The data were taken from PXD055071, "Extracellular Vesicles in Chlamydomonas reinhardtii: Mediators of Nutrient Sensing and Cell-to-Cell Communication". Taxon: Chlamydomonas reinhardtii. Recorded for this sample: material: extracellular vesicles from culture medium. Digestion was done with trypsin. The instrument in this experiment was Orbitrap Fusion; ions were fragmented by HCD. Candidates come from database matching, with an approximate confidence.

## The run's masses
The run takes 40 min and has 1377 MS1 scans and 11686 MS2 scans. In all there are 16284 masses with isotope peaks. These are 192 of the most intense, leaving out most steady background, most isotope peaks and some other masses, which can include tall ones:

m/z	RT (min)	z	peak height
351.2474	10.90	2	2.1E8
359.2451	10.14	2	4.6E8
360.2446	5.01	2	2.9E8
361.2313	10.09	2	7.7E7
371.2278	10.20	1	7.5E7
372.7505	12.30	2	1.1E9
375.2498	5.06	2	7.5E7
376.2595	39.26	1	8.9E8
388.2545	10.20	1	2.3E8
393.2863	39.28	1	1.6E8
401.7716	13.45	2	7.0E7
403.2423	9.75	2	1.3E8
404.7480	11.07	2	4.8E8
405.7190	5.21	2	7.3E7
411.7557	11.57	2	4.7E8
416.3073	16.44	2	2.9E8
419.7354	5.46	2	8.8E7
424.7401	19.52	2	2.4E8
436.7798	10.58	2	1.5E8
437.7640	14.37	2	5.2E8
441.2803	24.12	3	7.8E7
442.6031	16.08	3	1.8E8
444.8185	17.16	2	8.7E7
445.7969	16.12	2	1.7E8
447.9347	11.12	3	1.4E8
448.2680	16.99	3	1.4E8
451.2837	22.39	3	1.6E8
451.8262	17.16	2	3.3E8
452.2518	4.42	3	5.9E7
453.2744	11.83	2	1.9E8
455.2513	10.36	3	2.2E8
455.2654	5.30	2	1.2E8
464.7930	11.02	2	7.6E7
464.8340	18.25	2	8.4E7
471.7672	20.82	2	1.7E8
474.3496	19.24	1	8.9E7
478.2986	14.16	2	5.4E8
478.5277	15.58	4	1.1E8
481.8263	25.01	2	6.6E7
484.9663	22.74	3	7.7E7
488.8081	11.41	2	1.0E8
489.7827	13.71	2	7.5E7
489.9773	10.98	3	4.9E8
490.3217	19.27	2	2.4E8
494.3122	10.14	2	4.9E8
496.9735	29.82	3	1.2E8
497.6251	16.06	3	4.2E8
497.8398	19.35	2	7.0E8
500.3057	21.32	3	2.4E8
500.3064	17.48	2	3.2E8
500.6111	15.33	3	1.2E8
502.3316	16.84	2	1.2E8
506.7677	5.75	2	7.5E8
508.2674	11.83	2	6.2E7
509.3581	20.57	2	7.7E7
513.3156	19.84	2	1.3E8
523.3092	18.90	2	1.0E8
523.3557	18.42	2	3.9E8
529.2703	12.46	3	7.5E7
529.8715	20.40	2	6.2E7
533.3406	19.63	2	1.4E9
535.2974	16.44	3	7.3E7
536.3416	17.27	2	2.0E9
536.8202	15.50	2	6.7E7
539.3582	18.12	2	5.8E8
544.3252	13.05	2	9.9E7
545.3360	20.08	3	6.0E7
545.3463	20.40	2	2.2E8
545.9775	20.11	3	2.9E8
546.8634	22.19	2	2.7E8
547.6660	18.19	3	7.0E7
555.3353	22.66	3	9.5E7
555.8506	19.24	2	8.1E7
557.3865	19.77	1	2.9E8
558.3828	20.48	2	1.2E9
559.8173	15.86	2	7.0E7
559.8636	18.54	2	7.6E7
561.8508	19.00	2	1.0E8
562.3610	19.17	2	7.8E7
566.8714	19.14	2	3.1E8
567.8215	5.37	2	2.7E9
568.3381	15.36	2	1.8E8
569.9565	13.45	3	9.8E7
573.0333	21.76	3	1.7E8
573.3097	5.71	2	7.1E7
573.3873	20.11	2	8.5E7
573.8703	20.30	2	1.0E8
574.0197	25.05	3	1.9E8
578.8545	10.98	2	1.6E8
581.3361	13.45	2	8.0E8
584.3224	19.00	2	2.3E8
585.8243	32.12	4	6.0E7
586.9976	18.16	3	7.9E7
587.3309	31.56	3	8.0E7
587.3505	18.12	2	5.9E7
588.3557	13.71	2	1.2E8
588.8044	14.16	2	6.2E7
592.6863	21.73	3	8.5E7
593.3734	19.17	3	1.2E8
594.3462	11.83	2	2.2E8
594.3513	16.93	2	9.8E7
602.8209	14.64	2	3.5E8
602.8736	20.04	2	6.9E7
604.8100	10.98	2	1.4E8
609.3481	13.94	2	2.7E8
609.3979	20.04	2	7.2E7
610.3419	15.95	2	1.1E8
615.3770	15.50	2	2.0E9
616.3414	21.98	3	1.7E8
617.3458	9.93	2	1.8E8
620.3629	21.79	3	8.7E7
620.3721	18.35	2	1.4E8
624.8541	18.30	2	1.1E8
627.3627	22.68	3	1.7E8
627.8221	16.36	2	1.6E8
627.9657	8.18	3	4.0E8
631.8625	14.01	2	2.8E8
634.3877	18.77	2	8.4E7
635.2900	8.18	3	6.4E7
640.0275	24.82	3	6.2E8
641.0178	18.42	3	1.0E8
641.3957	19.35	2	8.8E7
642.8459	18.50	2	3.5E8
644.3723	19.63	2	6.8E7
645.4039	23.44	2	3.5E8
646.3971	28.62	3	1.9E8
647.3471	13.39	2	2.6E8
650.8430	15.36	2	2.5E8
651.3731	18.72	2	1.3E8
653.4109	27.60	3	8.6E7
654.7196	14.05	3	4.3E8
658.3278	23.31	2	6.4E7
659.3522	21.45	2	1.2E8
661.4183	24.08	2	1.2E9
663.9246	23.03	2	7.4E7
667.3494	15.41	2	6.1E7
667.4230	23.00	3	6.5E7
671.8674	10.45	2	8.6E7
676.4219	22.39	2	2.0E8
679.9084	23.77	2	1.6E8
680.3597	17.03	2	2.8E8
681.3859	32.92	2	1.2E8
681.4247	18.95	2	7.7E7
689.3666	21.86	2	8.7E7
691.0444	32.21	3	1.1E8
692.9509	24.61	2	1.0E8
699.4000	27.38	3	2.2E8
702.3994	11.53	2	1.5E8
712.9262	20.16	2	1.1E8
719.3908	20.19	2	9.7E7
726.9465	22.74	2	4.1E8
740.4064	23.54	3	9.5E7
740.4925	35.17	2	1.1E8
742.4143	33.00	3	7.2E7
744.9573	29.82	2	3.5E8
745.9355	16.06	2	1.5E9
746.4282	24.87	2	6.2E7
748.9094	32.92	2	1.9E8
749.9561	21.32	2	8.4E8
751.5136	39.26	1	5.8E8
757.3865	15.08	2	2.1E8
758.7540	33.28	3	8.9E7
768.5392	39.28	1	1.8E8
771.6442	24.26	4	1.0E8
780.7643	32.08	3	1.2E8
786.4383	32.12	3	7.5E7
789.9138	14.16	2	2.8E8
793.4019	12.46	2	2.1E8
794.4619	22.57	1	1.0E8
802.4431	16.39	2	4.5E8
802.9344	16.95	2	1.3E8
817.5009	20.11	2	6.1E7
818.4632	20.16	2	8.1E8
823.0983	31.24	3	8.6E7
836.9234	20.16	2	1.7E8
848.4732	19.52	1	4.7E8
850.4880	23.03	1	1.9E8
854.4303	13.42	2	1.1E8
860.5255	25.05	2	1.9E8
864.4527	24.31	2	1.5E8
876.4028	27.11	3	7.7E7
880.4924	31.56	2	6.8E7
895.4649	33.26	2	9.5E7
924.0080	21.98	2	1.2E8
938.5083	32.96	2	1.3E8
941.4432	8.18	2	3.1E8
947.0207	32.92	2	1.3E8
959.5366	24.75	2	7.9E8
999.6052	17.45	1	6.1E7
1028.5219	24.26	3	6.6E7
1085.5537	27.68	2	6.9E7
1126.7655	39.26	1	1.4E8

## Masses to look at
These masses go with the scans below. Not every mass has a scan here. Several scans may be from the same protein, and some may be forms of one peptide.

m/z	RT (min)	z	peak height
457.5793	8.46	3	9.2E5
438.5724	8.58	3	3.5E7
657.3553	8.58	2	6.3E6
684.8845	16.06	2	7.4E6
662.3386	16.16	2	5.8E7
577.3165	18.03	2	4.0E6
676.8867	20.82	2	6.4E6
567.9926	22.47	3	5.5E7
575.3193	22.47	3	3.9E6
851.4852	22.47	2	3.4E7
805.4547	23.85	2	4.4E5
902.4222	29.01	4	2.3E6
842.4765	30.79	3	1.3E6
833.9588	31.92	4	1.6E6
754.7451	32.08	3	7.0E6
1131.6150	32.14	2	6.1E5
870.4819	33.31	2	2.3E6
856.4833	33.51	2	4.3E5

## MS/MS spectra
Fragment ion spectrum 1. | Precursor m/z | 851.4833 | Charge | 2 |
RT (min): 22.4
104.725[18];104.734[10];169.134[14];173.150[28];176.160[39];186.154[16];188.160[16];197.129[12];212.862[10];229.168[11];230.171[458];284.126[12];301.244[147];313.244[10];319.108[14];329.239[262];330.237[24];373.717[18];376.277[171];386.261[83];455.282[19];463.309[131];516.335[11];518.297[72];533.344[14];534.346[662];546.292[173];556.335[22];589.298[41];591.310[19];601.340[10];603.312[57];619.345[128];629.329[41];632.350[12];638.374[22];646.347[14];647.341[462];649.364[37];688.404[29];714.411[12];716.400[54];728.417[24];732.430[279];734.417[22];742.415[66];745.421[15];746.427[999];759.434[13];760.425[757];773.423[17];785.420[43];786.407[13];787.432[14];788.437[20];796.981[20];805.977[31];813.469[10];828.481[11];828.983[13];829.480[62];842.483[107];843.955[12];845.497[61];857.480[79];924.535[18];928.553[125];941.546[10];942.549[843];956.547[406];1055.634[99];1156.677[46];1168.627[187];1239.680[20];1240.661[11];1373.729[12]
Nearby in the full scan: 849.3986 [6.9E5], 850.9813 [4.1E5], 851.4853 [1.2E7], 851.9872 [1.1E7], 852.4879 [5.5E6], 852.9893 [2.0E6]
Proposed peptide: (+229.16)-VGC(+57.02)TLPVPDASK(+229.16)
Probability correct: 99%
Ions assigned:
376.277,y1+
463.309,y2+
534.346,y3+
746.427,y5+
845.497,y6+
942.549,y7+
1055.634,y8+
1156.677,y9+
1373.729,y11+
329.239,b1+
386.261,b2+
546.292,b3+
647.341,b4+
760.425,b5+
857.480,b6+
956.547,b7+
1168.627,b9+
516.335,y3-H2O+
632.350,y4-NH3+
728.417,y5-H2O+
924.535,y7-H2O+
629.329,b4-H2O+
742.415,b5-H2O+
301.244,a1+
518.297,a3+
619.345,a4+
732.430,a5+
829.480,a6+
928.553,a7+
842.483,precursor-H2O++
169.134,int. PV-CO
197.129,int. PV
284.126,int. PDA
319.108,int. GC(+57.02)T
230.171,cleaved tag

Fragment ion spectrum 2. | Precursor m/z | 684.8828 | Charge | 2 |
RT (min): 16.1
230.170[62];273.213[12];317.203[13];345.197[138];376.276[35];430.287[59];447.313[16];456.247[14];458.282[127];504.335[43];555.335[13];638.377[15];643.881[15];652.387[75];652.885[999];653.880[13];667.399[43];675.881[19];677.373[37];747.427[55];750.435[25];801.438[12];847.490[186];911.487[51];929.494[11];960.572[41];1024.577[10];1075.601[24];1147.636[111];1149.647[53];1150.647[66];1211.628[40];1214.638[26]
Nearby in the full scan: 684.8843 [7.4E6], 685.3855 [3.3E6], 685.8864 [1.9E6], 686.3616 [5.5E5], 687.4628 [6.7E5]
Proposed peptide: (+229.16)-DLPM(+15.99)YGAK(+229.16)
Probability correct: 99%
Ions assigned:
376.276,y1+
447.313,y2+
504.335,y3+
667.399,y4+
911.487,y6+
456.247,y6++
1024.577,y7+
345.197,b1+
458.282,b2+
555.335,b3+
750.435,y5-CH4SO+
847.490,y6-CH4SO+
960.572,y7-CH4SO+
638.377,b4-CH4SO+
801.438,b5-CH4SO+
929.494,b7-CH4SO+
317.203,a1+
430.287,a2+
652.885,precursor-CH4SO++
675.881,precursor-H2O++
230.170,cleaved tag

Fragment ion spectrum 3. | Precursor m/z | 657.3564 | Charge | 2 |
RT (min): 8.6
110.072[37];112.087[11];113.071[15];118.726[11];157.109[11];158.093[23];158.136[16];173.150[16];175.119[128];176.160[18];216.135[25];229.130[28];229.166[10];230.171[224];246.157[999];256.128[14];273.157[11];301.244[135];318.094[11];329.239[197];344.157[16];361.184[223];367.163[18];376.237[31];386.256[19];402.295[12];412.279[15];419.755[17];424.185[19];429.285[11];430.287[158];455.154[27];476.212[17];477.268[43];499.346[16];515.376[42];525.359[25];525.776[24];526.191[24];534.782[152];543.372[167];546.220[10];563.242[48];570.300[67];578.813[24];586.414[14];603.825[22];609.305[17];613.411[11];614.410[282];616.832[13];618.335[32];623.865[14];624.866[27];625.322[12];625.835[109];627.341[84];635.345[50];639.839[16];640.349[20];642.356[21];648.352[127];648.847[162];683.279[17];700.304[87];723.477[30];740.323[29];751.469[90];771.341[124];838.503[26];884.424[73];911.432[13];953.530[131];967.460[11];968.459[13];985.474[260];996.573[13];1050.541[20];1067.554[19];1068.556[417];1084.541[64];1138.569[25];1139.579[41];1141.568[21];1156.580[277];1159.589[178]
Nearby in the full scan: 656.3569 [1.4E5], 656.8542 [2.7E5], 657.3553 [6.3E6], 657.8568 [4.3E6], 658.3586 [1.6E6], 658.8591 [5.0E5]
Proposed peptide: (+229.16)-VTIAHSDDAR
Probability correct: 99%
Ions assigned:
175.119,y1+
246.157,y2+
361.184,y3+
476.212,y4+
563.242,y5+
700.304,y6+
771.341,y7+
884.424,y8+
985.474,y9+
329.239,b1+
430.287,b2+
543.372,b3+
614.410,b4+
751.469,b5+
376.237,b5++
838.503,b6+
419.755,b6++
953.530,b7+
477.268,b7++
1068.556,b8+
534.782,b8++
570.300,b9++
157.109,y1-H2O+
158.093,y1-NH3+
229.130,y2-NH3+
344.157,y3-NH3+
546.220,y5-NH3+
683.279,y6-NH3+
967.460,y9-H2O+
412.279,b2-H2O+
525.359,b3-H2O+
1050.541,b8-H2O+
525.776,b8-H2O++
301.244,a1+
402.295,a2+
515.376,a3+
586.414,a4+
723.477,a5+
648.352,precursor-H2O++
648.847,precursor-NH3++
318.094,int. SDD
455.154,int. HSDD
110.072,imm. H
112.087,imm. R-NH3
230.171,cleaved tag
968.459,y9-H2O+ iso1

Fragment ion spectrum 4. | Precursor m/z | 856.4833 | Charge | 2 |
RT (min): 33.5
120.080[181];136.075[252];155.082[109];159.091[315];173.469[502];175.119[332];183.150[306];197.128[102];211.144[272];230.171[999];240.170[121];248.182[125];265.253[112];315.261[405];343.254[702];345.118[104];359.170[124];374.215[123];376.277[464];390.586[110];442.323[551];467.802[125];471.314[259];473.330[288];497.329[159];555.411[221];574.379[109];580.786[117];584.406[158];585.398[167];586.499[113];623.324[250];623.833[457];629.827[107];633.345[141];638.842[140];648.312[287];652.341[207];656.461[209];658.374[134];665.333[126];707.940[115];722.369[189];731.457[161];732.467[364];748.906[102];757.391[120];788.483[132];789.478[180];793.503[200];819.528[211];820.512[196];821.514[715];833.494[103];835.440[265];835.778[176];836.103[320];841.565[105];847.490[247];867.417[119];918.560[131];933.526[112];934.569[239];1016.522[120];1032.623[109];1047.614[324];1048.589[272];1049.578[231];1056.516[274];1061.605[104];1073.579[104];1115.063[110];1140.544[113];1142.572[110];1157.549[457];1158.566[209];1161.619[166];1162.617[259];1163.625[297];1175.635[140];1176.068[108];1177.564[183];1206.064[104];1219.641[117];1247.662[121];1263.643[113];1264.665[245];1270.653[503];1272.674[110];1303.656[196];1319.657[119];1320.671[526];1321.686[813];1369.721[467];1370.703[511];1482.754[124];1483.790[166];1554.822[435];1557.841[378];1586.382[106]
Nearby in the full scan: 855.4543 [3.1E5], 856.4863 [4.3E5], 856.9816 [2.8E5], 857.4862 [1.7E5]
Proposed peptide: (+229.16)-IVITYVEW(+3.99)TGAAR
Probability correct: 85%
Ions assigned:
175.119,y1+
374.215,y4+
665.333,y6+
1056.516,y9+
1157.549,y10+
1270.653,y11+
1369.721,y12+
343.254,b1+
442.323,b2+
555.411,b3+
656.461,b4+
819.528,b5+
1047.614,b7+
648.312,y6-NH3+
1140.544,y10-NH3+
315.261,a1+
847.490,precursor-H2O++
136.075,imm. Y
159.091,imm. W
230.171,cleaved tag

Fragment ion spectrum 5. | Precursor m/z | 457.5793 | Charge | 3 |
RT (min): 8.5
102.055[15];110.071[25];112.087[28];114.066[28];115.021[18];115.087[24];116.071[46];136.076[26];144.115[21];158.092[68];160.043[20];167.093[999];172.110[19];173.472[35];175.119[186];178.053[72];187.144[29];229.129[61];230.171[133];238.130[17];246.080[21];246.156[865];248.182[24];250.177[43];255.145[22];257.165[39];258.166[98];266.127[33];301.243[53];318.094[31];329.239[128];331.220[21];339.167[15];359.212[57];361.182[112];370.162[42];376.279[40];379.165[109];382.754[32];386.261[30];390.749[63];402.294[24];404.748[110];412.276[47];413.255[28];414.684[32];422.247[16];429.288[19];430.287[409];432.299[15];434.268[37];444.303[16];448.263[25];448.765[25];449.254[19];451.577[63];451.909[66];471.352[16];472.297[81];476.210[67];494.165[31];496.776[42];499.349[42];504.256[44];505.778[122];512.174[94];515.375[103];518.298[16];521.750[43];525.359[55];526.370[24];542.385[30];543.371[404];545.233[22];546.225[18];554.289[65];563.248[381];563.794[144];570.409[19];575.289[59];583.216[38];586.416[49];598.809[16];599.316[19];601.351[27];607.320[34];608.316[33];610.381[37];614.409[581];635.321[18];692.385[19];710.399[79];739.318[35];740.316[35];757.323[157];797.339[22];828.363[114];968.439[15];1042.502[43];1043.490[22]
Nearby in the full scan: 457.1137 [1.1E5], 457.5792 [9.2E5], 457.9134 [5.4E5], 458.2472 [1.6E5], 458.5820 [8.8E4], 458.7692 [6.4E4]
Compared with scan 3, the neutral mass is about 57.02 Da heavier. Recurring here: that scan's b2+, b3+, b4+, y1+, y2+, y3+, y4+ and y5+. Moved by the same mass, divided by the ion's charge: scan 3's b5++ to 404.748, b6++ to 448.263, b7++ to 505.778, b9++ to 598.809, y6+ to 757.323.
Proposed peptide: (+229.16)-VTIAH(+57.02)SDDAR
Probability correct: 90%
Ions assigned:
175.119,y1+
246.156,y2+
361.182,y3+
476.210,y4+
563.248,y5+
757.323,y6+
379.165,y6++
828.363,y7+
414.684,y7++
1042.502,y9+
521.750,y9++
329.239,b1+
430.287,b2+
543.371,b3+
614.409,b4+
404.748,b5++
448.263,b6++
505.778,b7++
598.809,b9++
158.092,y1-NH3+
229.129,y2-NH3+
545.233,y5-H2O+
739.318,y6-H2O+
370.162,y6-H2O++
412.276,b2-H2O+
525.359,b3-H2O+
496.776,b7-H2O++
554.289,b8-H2O++
301.243,a1+
402.294,a2+
515.375,a3+
586.416,a4+
451.577,precursor-H2O+++
451.909,precursor-NH3+++
238.130,int. AH(+57.02)-CO
266.127,int. AH(+57.02)
318.094,int. SDD
512.174,int. H(+57.02)SDD
110.071,imm. H
112.087,imm. R-NH3
230.171,cleaved tag
448.765,b6++ iso1
599.316,b9++ iso1

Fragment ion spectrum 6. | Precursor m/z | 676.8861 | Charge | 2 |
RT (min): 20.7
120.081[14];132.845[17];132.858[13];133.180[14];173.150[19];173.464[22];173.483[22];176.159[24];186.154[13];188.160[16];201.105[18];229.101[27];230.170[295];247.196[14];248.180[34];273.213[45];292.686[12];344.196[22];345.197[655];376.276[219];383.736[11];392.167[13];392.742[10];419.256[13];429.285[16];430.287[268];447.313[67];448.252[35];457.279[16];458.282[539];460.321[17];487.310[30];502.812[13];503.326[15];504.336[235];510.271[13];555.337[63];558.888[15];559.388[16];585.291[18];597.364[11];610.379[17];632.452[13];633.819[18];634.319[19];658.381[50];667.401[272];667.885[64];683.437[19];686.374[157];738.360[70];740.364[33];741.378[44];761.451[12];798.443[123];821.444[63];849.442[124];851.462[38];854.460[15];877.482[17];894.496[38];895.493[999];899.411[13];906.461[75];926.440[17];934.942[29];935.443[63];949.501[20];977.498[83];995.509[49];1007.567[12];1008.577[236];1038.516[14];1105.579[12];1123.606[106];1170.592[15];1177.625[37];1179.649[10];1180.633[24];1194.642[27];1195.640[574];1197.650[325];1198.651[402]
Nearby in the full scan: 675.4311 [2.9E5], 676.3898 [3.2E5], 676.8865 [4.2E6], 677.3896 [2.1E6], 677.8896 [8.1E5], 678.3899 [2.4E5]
Against scan 2, the neutral mass is about 15.99 Da lighter. The peaks in common include scan 2's b1+, b2+, b3+, y1+, y2+, y3+ and y4+. Shifted by that mass, divided by the ion's charge: scan 2's y6+ to 895.493, y6++ to 448.252, y7+ to 1008.577.
Proposed peptide: (+229.16)-DLPMYGAK(+229.16)
Probability correct: 99%
Ions assigned:
376.276,y1+
447.313,y2+
504.336,y3+
667.401,y4+
798.443,y5+
895.493,y6+
448.252,y6++
1008.577,y7+
345.197,b1+
458.282,b2+
555.337,b3+
686.374,b4+
849.442,b5+
906.461,b6+
977.498,b7+
487.310,y3-NH3+
430.287,a2+
658.381,a4+
821.444,a5+
949.501,a7+
667.885,precursor-H2O++
201.105,int. PM-CO
229.101,int. PM
392.167,int. PMY
230.170,cleaved tag

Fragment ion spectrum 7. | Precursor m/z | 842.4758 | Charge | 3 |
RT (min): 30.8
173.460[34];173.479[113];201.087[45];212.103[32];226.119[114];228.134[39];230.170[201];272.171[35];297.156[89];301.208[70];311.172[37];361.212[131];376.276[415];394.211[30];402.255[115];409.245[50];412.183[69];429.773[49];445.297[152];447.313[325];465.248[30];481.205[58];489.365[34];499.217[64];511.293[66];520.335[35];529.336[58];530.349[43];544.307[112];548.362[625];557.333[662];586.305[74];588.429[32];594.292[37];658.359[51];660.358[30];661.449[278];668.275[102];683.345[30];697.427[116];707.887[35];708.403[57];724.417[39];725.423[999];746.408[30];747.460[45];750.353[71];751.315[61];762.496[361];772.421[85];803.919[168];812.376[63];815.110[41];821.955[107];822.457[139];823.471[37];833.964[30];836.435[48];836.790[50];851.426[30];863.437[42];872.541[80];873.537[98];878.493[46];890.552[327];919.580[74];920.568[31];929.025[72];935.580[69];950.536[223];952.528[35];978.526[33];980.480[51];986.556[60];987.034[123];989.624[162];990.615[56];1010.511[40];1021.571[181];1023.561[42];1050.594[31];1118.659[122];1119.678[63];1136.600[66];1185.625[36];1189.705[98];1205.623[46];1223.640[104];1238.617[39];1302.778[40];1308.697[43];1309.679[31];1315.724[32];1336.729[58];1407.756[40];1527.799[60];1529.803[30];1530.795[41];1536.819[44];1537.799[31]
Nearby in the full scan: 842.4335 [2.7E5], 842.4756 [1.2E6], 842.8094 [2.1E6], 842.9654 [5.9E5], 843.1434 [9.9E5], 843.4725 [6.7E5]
Proposed peptide: (+229.16)-MPVPAPQAN(+0.98)SLAEVQTITAK(+229.16)
Probability correct: 99%
Ions assigned:
376.276,y1+
447.313,y2+
548.362,y3+
661.449,y4+
762.496,y5+
890.552,y6+
989.624,y7+
1118.659,y8+
1189.705,y9+
1302.778,y10+
361.212,b1+
557.333,b3+
725.423,b5+
950.536,b7+
1021.571,b8+
1136.600,b9+
1223.640,b10+
1336.729,b11+
1407.756,b12+
530.349,y3-H2O+
872.541,y6-H2O+
873.537,y6-NH3+
1205.623,b10-H2O+
529.336,a3+
697.427,a5+
836.790,precursor-NH3+++
201.087,int. AE
226.119,int. PQ
228.134,int. VQ
297.156,int. APQ
394.211,int. PAPQ
412.183,int. PQAN(+0.98)
465.248,int. PAPQA
499.217,int. PQAN(+0.98)S
230.170,cleaved tag

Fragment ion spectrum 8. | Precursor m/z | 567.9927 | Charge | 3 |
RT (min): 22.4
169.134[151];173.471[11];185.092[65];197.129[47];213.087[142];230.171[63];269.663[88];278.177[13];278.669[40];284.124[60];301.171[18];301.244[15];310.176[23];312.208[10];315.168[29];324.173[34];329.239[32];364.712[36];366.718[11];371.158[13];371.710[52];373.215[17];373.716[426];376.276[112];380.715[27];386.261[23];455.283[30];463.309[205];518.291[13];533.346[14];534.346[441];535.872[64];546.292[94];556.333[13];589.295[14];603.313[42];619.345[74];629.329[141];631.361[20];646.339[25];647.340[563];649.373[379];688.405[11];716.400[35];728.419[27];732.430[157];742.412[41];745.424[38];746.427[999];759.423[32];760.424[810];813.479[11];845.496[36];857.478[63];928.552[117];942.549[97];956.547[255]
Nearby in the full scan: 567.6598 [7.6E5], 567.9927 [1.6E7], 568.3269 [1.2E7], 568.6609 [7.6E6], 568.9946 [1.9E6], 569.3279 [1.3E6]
The same neutral mass as scan 1, at another charge and at about the same time. Recurring here: that scan's b6+, b7+, y1+, y2+, y3+, y5+, y6+ and y7+.
Proposed peptide: (+229.16)-VGC(+57.02)TLPVPDASK(+229.16)
Probability correct: 99%
Ions assigned:
376.276,y1+
463.309,y2+
534.346,y3+
649.373,y4+
746.427,y5+
373.716,y5++
845.496,y6+
942.549,y7+
329.239,b1+
386.261,b2+
546.292,b3+
647.340,b4+
760.424,b5+
857.478,b6+
956.547,b7+
631.361,y4-H2O+
728.419,y5-H2O+
364.712,y5-H2O++
629.329,b4-H2O+
742.412,b5-H2O+
301.244,a1+
518.291,a3+
619.345,a4+
732.430,a5+
928.552,a7+
169.134,int. PV-CO
185.092,int. PD-CO
197.129,int. PV
213.087,int. PD
284.124,int. PDA
371.158,int. PDAS
230.171,cleaved tag

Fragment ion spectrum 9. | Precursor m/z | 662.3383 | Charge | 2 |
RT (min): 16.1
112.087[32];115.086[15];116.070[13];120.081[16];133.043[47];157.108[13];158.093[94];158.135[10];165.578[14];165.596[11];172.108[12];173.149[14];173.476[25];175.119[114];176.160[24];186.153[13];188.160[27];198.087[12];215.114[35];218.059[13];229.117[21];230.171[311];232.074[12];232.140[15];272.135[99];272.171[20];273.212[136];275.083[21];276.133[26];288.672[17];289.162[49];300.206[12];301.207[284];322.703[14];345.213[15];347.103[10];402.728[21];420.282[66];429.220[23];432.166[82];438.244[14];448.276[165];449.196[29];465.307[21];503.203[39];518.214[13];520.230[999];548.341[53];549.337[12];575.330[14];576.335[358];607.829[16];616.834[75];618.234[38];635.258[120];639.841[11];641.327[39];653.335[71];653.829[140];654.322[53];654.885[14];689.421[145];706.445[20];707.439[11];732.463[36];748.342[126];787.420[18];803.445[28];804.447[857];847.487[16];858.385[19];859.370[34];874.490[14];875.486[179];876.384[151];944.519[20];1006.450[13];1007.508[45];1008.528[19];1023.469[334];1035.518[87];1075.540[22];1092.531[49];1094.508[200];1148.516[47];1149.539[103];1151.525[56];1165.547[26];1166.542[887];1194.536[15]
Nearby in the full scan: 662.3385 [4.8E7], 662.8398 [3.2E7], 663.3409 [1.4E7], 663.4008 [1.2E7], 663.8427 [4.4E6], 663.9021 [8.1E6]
Proposed peptide: (+229.16)-AFQIDAC(+57.02)GGR
Probability correct: 99%
Ions assigned:
175.119,y1+
232.140,y2+
289.162,y3+
449.196,y4+
520.230,y5+
635.258,y6+
748.342,y7+
1023.469,y9+
301.207,b1+
448.276,b2+
576.335,b3+
689.421,b4+
804.447,b5+
875.486,b6+
1035.518,b7+
1092.531,b8+
157.108,y1-H2O+
158.093,y1-NH3+
215.114,y2-NH3+
272.135,y3-NH3+
432.166,y4-NH3+
503.203,y5-NH3+
618.234,y6-NH3+
858.385,y8-H2O+
859.370,y8-NH3+
1006.450,y9-NH3+
787.420,b5-NH3+
273.212,a1+
420.282,a2+
548.341,a3+
847.487,a6+
653.335,precursor-H2O++
653.829,precursor-NH3++
218.059,int. C(+57.02)G
229.117,int. ID
232.074,int. AC(+57.02)
275.083,int. C(+57.02)GG
276.133,int. FQ
347.103,int. DAC(+57.02)
112.087,imm. R-NH3
120.081,imm. F
133.043,imm. C(cam)
230.171,cleaved tag

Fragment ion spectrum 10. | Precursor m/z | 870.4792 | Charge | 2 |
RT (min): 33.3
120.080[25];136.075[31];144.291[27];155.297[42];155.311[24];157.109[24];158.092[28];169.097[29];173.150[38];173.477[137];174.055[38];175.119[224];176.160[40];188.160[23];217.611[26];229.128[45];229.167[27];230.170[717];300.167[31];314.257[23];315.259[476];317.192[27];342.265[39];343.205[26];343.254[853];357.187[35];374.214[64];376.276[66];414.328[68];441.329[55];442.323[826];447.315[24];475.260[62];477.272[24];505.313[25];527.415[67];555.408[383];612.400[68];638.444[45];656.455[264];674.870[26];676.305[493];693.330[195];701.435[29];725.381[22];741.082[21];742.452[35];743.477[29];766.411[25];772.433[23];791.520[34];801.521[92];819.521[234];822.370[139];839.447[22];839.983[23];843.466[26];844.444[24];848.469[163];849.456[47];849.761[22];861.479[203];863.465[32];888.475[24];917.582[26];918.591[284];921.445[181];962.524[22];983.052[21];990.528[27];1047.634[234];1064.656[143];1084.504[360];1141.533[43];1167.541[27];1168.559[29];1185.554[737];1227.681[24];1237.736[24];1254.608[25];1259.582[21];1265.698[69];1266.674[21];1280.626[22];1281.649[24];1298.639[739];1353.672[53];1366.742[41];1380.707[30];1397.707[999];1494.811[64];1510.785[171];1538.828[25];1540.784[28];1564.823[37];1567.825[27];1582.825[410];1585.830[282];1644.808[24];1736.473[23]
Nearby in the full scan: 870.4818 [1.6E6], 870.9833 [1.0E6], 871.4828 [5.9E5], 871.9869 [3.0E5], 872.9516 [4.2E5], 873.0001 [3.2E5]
Compared with scan 4, the neutral mass is about 27.99 Da heavier. Shared peaks include that scan's b1+, b2+, b3+, b4+, b5+, b7+, y1+ and y4+. Shifted by that mass: that scan's y6+ to 693.330, y9+ to 1084.504, y10+ to 1185.554, y11+ to 1298.639, y12+ to 1397.707.
Proposed peptide: (+229.16)-IVITYVEW(+31.99)TGAAR
Probability correct: 90%
Ions assigned:
175.119,y1+
317.192,y3+
374.214,y4+
475.260,y5+
693.330,y6+
822.370,y7+
921.445,y8+
1084.504,y9+
1185.554,y10+
1298.639,y11+
1397.707,y12+
343.254,b1+
442.323,b2+
555.408,b3+
656.455,b4+
819.521,b5+
918.591,b6+
1047.634,b7+
1265.698,b8+
1366.742,b9+
1494.811,b11+
157.109,y1-H2O+
158.092,y1-NH3+
229.128,y2-NH3+
300.167,y3-NH3+
357.187,y4-NH3+
676.305,y6-NH3+
1167.541,y10-H2O+
1280.626,y11-H2O+
638.444,b4-H2O+
315.259,a1+
414.328,a2+
527.415,a3+
791.520,a5+
861.479,precursor-H2O++
477.272,int. VITY
136.075,imm. Y
230.170,cleaved tag

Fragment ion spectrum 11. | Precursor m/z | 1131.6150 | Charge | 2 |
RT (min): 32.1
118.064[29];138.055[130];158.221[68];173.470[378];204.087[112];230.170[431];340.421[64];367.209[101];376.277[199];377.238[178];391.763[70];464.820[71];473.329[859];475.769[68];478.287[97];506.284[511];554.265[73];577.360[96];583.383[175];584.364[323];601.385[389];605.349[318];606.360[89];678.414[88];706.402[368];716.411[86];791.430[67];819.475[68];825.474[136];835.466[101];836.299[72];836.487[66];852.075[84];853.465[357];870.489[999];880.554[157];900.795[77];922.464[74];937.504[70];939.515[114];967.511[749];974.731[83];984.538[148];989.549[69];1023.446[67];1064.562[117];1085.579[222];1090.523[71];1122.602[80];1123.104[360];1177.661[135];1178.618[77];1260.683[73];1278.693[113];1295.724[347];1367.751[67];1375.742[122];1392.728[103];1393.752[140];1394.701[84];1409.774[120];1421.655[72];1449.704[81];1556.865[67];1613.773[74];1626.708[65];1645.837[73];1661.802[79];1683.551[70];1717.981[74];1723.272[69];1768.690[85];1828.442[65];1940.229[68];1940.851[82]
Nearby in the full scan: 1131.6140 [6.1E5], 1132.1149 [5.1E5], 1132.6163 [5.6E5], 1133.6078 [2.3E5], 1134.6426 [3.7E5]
Proposed peptide: (+229.16)-FEVTFNPLTNPGDQPK(+229.16)
Probability correct: 99%
Ions assigned:
376.277,y1+
473.329,y2+
601.385,y3+
716.411,y4+
870.489,y6+
984.538,y7+
1085.579,y8+
1295.724,y10+
1409.774,y11+
377.238,b1+
506.284,b2+
605.349,b3+
706.402,b4+
853.465,b5+
967.511,b6+
1064.562,b7+
1177.661,b8+
1278.693,b9+
1392.728,b10+
584.364,y3-NH3+
835.466,b5-H2O+
1260.683,b9-H2O+
478.287,a2+
577.360,a3+
825.474,a5+
939.515,a6+
1122.602,precursor-H2O++
1123.104,precursor-NH3++
230.170,cleaved tag

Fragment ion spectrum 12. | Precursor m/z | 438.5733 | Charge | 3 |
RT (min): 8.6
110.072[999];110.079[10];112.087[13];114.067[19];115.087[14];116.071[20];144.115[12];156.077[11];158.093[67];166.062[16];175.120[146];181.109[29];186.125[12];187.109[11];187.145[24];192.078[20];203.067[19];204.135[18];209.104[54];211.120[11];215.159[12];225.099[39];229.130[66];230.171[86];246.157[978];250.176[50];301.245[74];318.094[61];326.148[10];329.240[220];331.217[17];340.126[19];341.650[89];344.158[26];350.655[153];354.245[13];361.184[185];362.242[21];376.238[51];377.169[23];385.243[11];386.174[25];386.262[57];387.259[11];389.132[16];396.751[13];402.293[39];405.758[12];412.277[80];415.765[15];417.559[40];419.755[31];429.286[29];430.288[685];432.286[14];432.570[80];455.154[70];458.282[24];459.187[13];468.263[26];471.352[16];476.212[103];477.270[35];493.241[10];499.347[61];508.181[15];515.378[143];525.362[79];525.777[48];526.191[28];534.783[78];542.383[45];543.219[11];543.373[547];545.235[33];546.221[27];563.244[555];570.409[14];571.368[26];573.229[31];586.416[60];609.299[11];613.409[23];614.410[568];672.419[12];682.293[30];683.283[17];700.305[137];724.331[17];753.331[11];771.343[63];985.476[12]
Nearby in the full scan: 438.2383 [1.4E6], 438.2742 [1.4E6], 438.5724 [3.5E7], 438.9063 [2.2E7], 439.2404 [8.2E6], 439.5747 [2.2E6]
Same neutral mass as scan 3, in a different charge state and at about the same time. Recurring here: scan 3's y1+, y2+, y3+, y4+, y5+, y6+, y7+ and y9+.
Proposed peptide: (+229.16)-VTIAHSDDAR
Probability correct: 99%
Ions assigned:
175.120,y1+
246.157,y2+
361.184,y3+
476.212,y4+
563.244,y5+
700.305,y6+
350.655,y6++
771.343,y7+
386.174,y7++
985.476,y9+
493.241,y9++
329.240,b1+
430.288,b2+
543.373,b3+
614.410,b4+
376.238,b5++
419.755,b6++
477.270,b7++
534.783,b8++
158.093,y1-NH3+
229.130,y2-NH3+
344.158,y3-NH3+
459.187,y4-NH3+
545.235,y5-H2O+
546.221,y5-NH3+
682.293,y6-H2O+
683.283,y6-NH3+
341.650,y6-H2O++
753.331,y7-H2O+
377.169,y7-H2O++
412.277,b2-H2O+
525.362,b3-H2O+
468.263,b7-H2O++
525.777,b8-H2O++
301.245,a1+
402.293,a2+
515.378,a3+
586.416,a4+
432.570,precursor-H2O+++
181.109,int. AH-CO
203.067,int. SD
209.104,int. AH
225.099,int. HS
318.094,int. SDD
340.126,int. HSD
389.132,int. SDDA
455.154,int. HSDD
110.072,imm. H
112.087,imm. R-NH3
230.171,cleaved tag

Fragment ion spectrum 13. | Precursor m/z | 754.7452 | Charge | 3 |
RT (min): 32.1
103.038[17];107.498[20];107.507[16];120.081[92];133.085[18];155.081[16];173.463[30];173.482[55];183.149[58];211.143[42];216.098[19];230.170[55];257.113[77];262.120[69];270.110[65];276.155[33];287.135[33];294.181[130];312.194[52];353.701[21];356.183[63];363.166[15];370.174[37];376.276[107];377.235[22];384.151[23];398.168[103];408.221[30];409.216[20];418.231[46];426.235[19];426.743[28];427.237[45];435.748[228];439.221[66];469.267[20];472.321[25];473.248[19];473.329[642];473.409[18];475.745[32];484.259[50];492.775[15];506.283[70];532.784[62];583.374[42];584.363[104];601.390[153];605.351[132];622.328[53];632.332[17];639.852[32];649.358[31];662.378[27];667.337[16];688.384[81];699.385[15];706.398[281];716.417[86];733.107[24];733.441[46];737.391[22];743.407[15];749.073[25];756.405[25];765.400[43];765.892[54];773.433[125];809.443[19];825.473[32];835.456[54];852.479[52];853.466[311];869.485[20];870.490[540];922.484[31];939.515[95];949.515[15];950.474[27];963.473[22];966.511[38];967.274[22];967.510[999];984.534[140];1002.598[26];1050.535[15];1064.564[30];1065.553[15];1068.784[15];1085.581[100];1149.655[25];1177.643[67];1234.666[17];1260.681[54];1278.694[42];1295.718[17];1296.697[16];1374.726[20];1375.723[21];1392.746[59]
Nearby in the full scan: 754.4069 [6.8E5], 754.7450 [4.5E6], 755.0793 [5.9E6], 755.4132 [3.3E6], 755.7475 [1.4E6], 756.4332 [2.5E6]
Same neutral mass as scan 11, at another charge and at about the same time. Recurring here: scan 11's y1+, y2+, y3+, y4+, y6+, y7+, y8+ and y10+.
Proposed peptide: (+229.16)-FEVTFNPLTNPGDQPK(+229.16)
Probability correct: 99%
Ions assigned:
376.276,y1+
473.329,y2+
601.390,y3+
716.417,y4+
773.433,y5+
870.490,y6+
435.748,y6++
984.534,y7+
492.775,y7++
1085.581,y8+
1295.718,y10+
377.235,b1+
506.283,b2+
605.351,b3+
706.398,b4+
853.466,b5+
967.510,b6+
1064.564,b7+
1177.643,b8+
1278.694,b9+
1392.746,b10+
583.374,y3-H2O+
584.363,y3-NH3+
699.385,y4-NH3+
756.405,y5-NH3+
852.479,y6-H2O+
426.743,y6-H2O++
427.237,y6-NH3++
484.259,y7-NH3++
639.852,y10-NH3++
688.384,b4-H2O+
835.456,b5-H2O+
1260.681,b9-H2O+
1374.726,b10-H2O+
1375.723,b10-NH3+
825.473,a5+
939.515,a6+
1149.655,a8+
749.073,precursor-NH3+++
155.081,int. PG
183.149,int. PL-CO
211.143,int. PL
216.098,int. TN
262.120,int. FN
270.110,int. PGD
294.181,int. PLT-H2O
312.194,int. PLT
363.166,int. TFN
370.174,int. TNPG
384.151,int. NPGD
398.168,int. PGDQ
426.235,int. NPLT
120.081,imm. F
230.170,cleaved tag

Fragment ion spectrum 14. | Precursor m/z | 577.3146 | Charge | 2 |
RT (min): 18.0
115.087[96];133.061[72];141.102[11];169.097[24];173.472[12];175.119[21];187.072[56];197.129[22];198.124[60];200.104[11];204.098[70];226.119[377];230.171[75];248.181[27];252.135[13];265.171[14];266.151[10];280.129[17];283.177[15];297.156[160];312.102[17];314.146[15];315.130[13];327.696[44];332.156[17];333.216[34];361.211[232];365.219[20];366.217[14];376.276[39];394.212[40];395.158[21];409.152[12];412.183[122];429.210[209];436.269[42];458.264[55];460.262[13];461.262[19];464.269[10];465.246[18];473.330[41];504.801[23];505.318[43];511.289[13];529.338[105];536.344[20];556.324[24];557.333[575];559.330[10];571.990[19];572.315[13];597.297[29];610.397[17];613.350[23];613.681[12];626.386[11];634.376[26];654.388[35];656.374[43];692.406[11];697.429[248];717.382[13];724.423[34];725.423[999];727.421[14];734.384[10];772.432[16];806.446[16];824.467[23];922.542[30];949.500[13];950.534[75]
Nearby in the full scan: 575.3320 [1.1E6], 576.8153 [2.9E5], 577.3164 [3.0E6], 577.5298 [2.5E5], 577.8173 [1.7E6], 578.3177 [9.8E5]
Against scan 7, this peptide measures about 1371.79 Da lighter. The peaks in common include scan 7's b1+, b3+, b5+ and b7+.
Proposed peptide: (+229.16)-MPVPAPQAN
Probability correct: 99%
Ions assigned:
133.061,y1+
204.098,y2+
332.156,y3+
429.210,y4+
597.297,y6+
361.211,b1+
458.264,b2+
557.333,b3+
654.388,b4+
725.423,b5+
950.534,b7+
187.072,y2-NH3+
314.146,y3-H2O+
315.130,y3-NH3+
412.183,y4-NH3+
333.216,a1+
529.338,a3+
626.386,a4+
697.429,a5+
922.542,a7+
141.102,int. PA-CO
169.097,int. PA
197.129,int. PV
198.124,int. PQ-CO
200.104,int. QA
226.119,int. PQ
266.151,int. PAP
297.156,int. APQ
365.219,int. PVPA
394.212,int. PAPQ
465.246,int. PAPQA
230.171,cleaved tag

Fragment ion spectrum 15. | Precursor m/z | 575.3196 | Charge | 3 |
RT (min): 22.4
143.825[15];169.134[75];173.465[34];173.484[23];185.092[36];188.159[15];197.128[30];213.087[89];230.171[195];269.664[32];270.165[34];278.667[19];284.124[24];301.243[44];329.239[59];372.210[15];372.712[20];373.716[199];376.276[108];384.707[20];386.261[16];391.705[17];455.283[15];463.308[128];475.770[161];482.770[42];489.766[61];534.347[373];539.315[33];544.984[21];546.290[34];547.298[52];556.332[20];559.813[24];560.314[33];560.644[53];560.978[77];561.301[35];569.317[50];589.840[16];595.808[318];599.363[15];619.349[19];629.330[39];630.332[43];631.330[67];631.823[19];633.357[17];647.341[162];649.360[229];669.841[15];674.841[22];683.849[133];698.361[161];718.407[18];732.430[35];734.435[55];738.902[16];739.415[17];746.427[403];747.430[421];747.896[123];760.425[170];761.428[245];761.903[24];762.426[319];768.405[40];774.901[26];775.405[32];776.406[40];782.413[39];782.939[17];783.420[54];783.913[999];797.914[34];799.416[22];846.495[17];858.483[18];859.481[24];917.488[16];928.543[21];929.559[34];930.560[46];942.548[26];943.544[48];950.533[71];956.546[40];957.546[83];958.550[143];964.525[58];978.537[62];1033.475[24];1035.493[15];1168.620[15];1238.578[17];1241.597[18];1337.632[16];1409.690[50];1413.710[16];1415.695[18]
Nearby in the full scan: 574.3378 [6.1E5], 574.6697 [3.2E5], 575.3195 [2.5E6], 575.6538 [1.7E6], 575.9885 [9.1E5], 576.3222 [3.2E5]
Proposed peptide: unknown

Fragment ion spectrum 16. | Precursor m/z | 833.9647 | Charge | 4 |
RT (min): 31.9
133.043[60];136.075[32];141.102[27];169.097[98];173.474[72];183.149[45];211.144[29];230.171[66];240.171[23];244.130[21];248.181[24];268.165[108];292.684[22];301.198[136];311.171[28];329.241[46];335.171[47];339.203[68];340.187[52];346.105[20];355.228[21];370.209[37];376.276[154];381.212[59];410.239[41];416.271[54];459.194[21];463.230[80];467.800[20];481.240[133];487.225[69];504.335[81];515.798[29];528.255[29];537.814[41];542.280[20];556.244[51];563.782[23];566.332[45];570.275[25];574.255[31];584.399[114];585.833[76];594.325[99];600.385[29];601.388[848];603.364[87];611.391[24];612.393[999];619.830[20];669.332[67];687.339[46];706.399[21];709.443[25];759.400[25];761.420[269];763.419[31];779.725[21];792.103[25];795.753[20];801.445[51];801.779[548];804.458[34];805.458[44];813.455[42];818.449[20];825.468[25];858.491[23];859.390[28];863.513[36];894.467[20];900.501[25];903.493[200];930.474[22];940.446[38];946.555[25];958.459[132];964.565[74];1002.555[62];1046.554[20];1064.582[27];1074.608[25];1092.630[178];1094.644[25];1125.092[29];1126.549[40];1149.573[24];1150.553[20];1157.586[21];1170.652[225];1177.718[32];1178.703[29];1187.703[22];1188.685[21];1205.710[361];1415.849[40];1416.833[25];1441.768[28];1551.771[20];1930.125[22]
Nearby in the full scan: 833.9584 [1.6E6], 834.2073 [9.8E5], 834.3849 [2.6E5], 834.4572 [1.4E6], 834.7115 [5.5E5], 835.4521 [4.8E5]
Proposed peptide: (+229.16)-VSPVPPGTQLPIEM(+15.99)SINGVPAVAAC(+57.02)PQK(+229.16) with an M+1 precursor
Probability correct: 75%
Other contenders: (+229.16)-VSPVPPGTQLPIEM(+15.99)SIN(+0.98)GVPAVAAC(+57.02)PQK(+229.16), 20%
Ions assigned for the first candidate:
376.276,y1+
504.335,y2+
601.388,y3+
301.198,y3++
761.420,y4+
381.212,y4++
903.493,y6+
1002.555,y7+
1170.652,y9+
585.833,y9++
894.467,y15++
329.241,b1+
416.271,b2+
612.393,b4+
709.443,b5+
863.513,b7+
964.565,b8+
1092.630,b9+
1205.710,b10+
1415.849,b12+
292.684,y3-NH3++
946.555,b8-H2O+
1074.608,b9-H2O+
1187.703,b10-H2O+
1188.685,b10-NH3+
584.399,a4+
1177.718,a10+
141.102,int. PA-CO
169.097,int. PA
183.149,int. LP-CO
211.144,int. LP
268.165,int. VPA
339.203,int. QLP
340.187,int. PIE
410.239,int. PAVAA
481.240,int. PPGTQ
487.225,int. PIEM(+15.99)
570.275,int. PAVAAC(+57.02)
574.255,int. PIEM(+15.99)S
594.325,int. PPGTQL
687.339,int. PIEM(+15.99)SI
133.043,imm. C(cam)
230.171,cleaved tag

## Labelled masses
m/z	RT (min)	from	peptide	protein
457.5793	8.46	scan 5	(+229.16)-VTIAH(+57.02)SDDAR	Fibrocystin-L (A0A2K3DKH4)
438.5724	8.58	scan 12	(+229.16)-VTIAHSDDAR	Fibrocystin-L (A0A2K3DKH4)
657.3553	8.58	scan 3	(+229.16)-VTIAHSDDAR	Fibrocystin-L (A0A2K3DKH4)
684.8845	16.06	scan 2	(+229.16)-DLPM(+15.99)YGAK(+229.16)	Fibrocystin-L (A0A2K3DKH4)
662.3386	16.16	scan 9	(+229.16)-AFQIDAC(+57.02)GGR	Fibrocystin-L (A0A2K3DKH4)
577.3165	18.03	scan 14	(+229.16)-MPVPAPQAN	Fibrocystin-L (A0A2K3DKH4)
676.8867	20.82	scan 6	(+229.16)-DLPMYGAK(+229.16)	Fibrocystin-L (A0A2K3DKH4)
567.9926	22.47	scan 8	(+229.16)-VGC(+57.02)TLPVPDASK(+229.16)	Fibrocystin-L (A0A2K3DKH4)
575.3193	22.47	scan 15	no label	-
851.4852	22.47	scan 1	(+229.16)-VGC(+57.02)TLPVPDASK(+229.16)	Fibrocystin-L (A0A2K3DKH4)
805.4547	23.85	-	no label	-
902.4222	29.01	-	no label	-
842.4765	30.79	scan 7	(+229.16)-MPVPAPQAN(+0.98)SLAEVQTITAK(+229.16)	Fibrocystin-L (A0A2K3DKH4)
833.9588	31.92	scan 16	(+229.16)-VSPVPPGTQLPIEM(+15.99)SINGVPAVAAC(+57.02)PQK(+229.16) with an M+1 precursor (uncertain)	Fibrocystin-L (A0A2K3DKH4)
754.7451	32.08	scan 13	(+229.16)-FEVTFNPLTNPGDQPK(+229.16)	Fibrocystin-L (A0A2K3DKH4)
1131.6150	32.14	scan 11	(+229.16)-FEVTFNPLTNPGDQPK(+229.16)	Fibrocystin-L (A0A2K3DKH4)
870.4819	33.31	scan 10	(+229.16)-IVITYVEW(+31.99)TGAAR	Fibrocystin-L (A0A2K3DKH4)
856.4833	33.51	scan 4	(+229.16)-IVITYVEW(+3.99)TGAAR	Fibrocystin-L (A0A2K3DKH4)

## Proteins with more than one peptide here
- Scans 1, 2, 3, 4, 5, 6, 7, 8, 9, 10, 11, 12, 13, 14 and 16: 9 peptides of Fibrocystin-L (CHLRE_07g340450v5, A0A2K3DKH4). These scans cover residues 193-204, 481-500, 525-534, 836-851, 1639-1651, 1678-1705, 1996-2005 and 2406-2413 of its 4952 residues.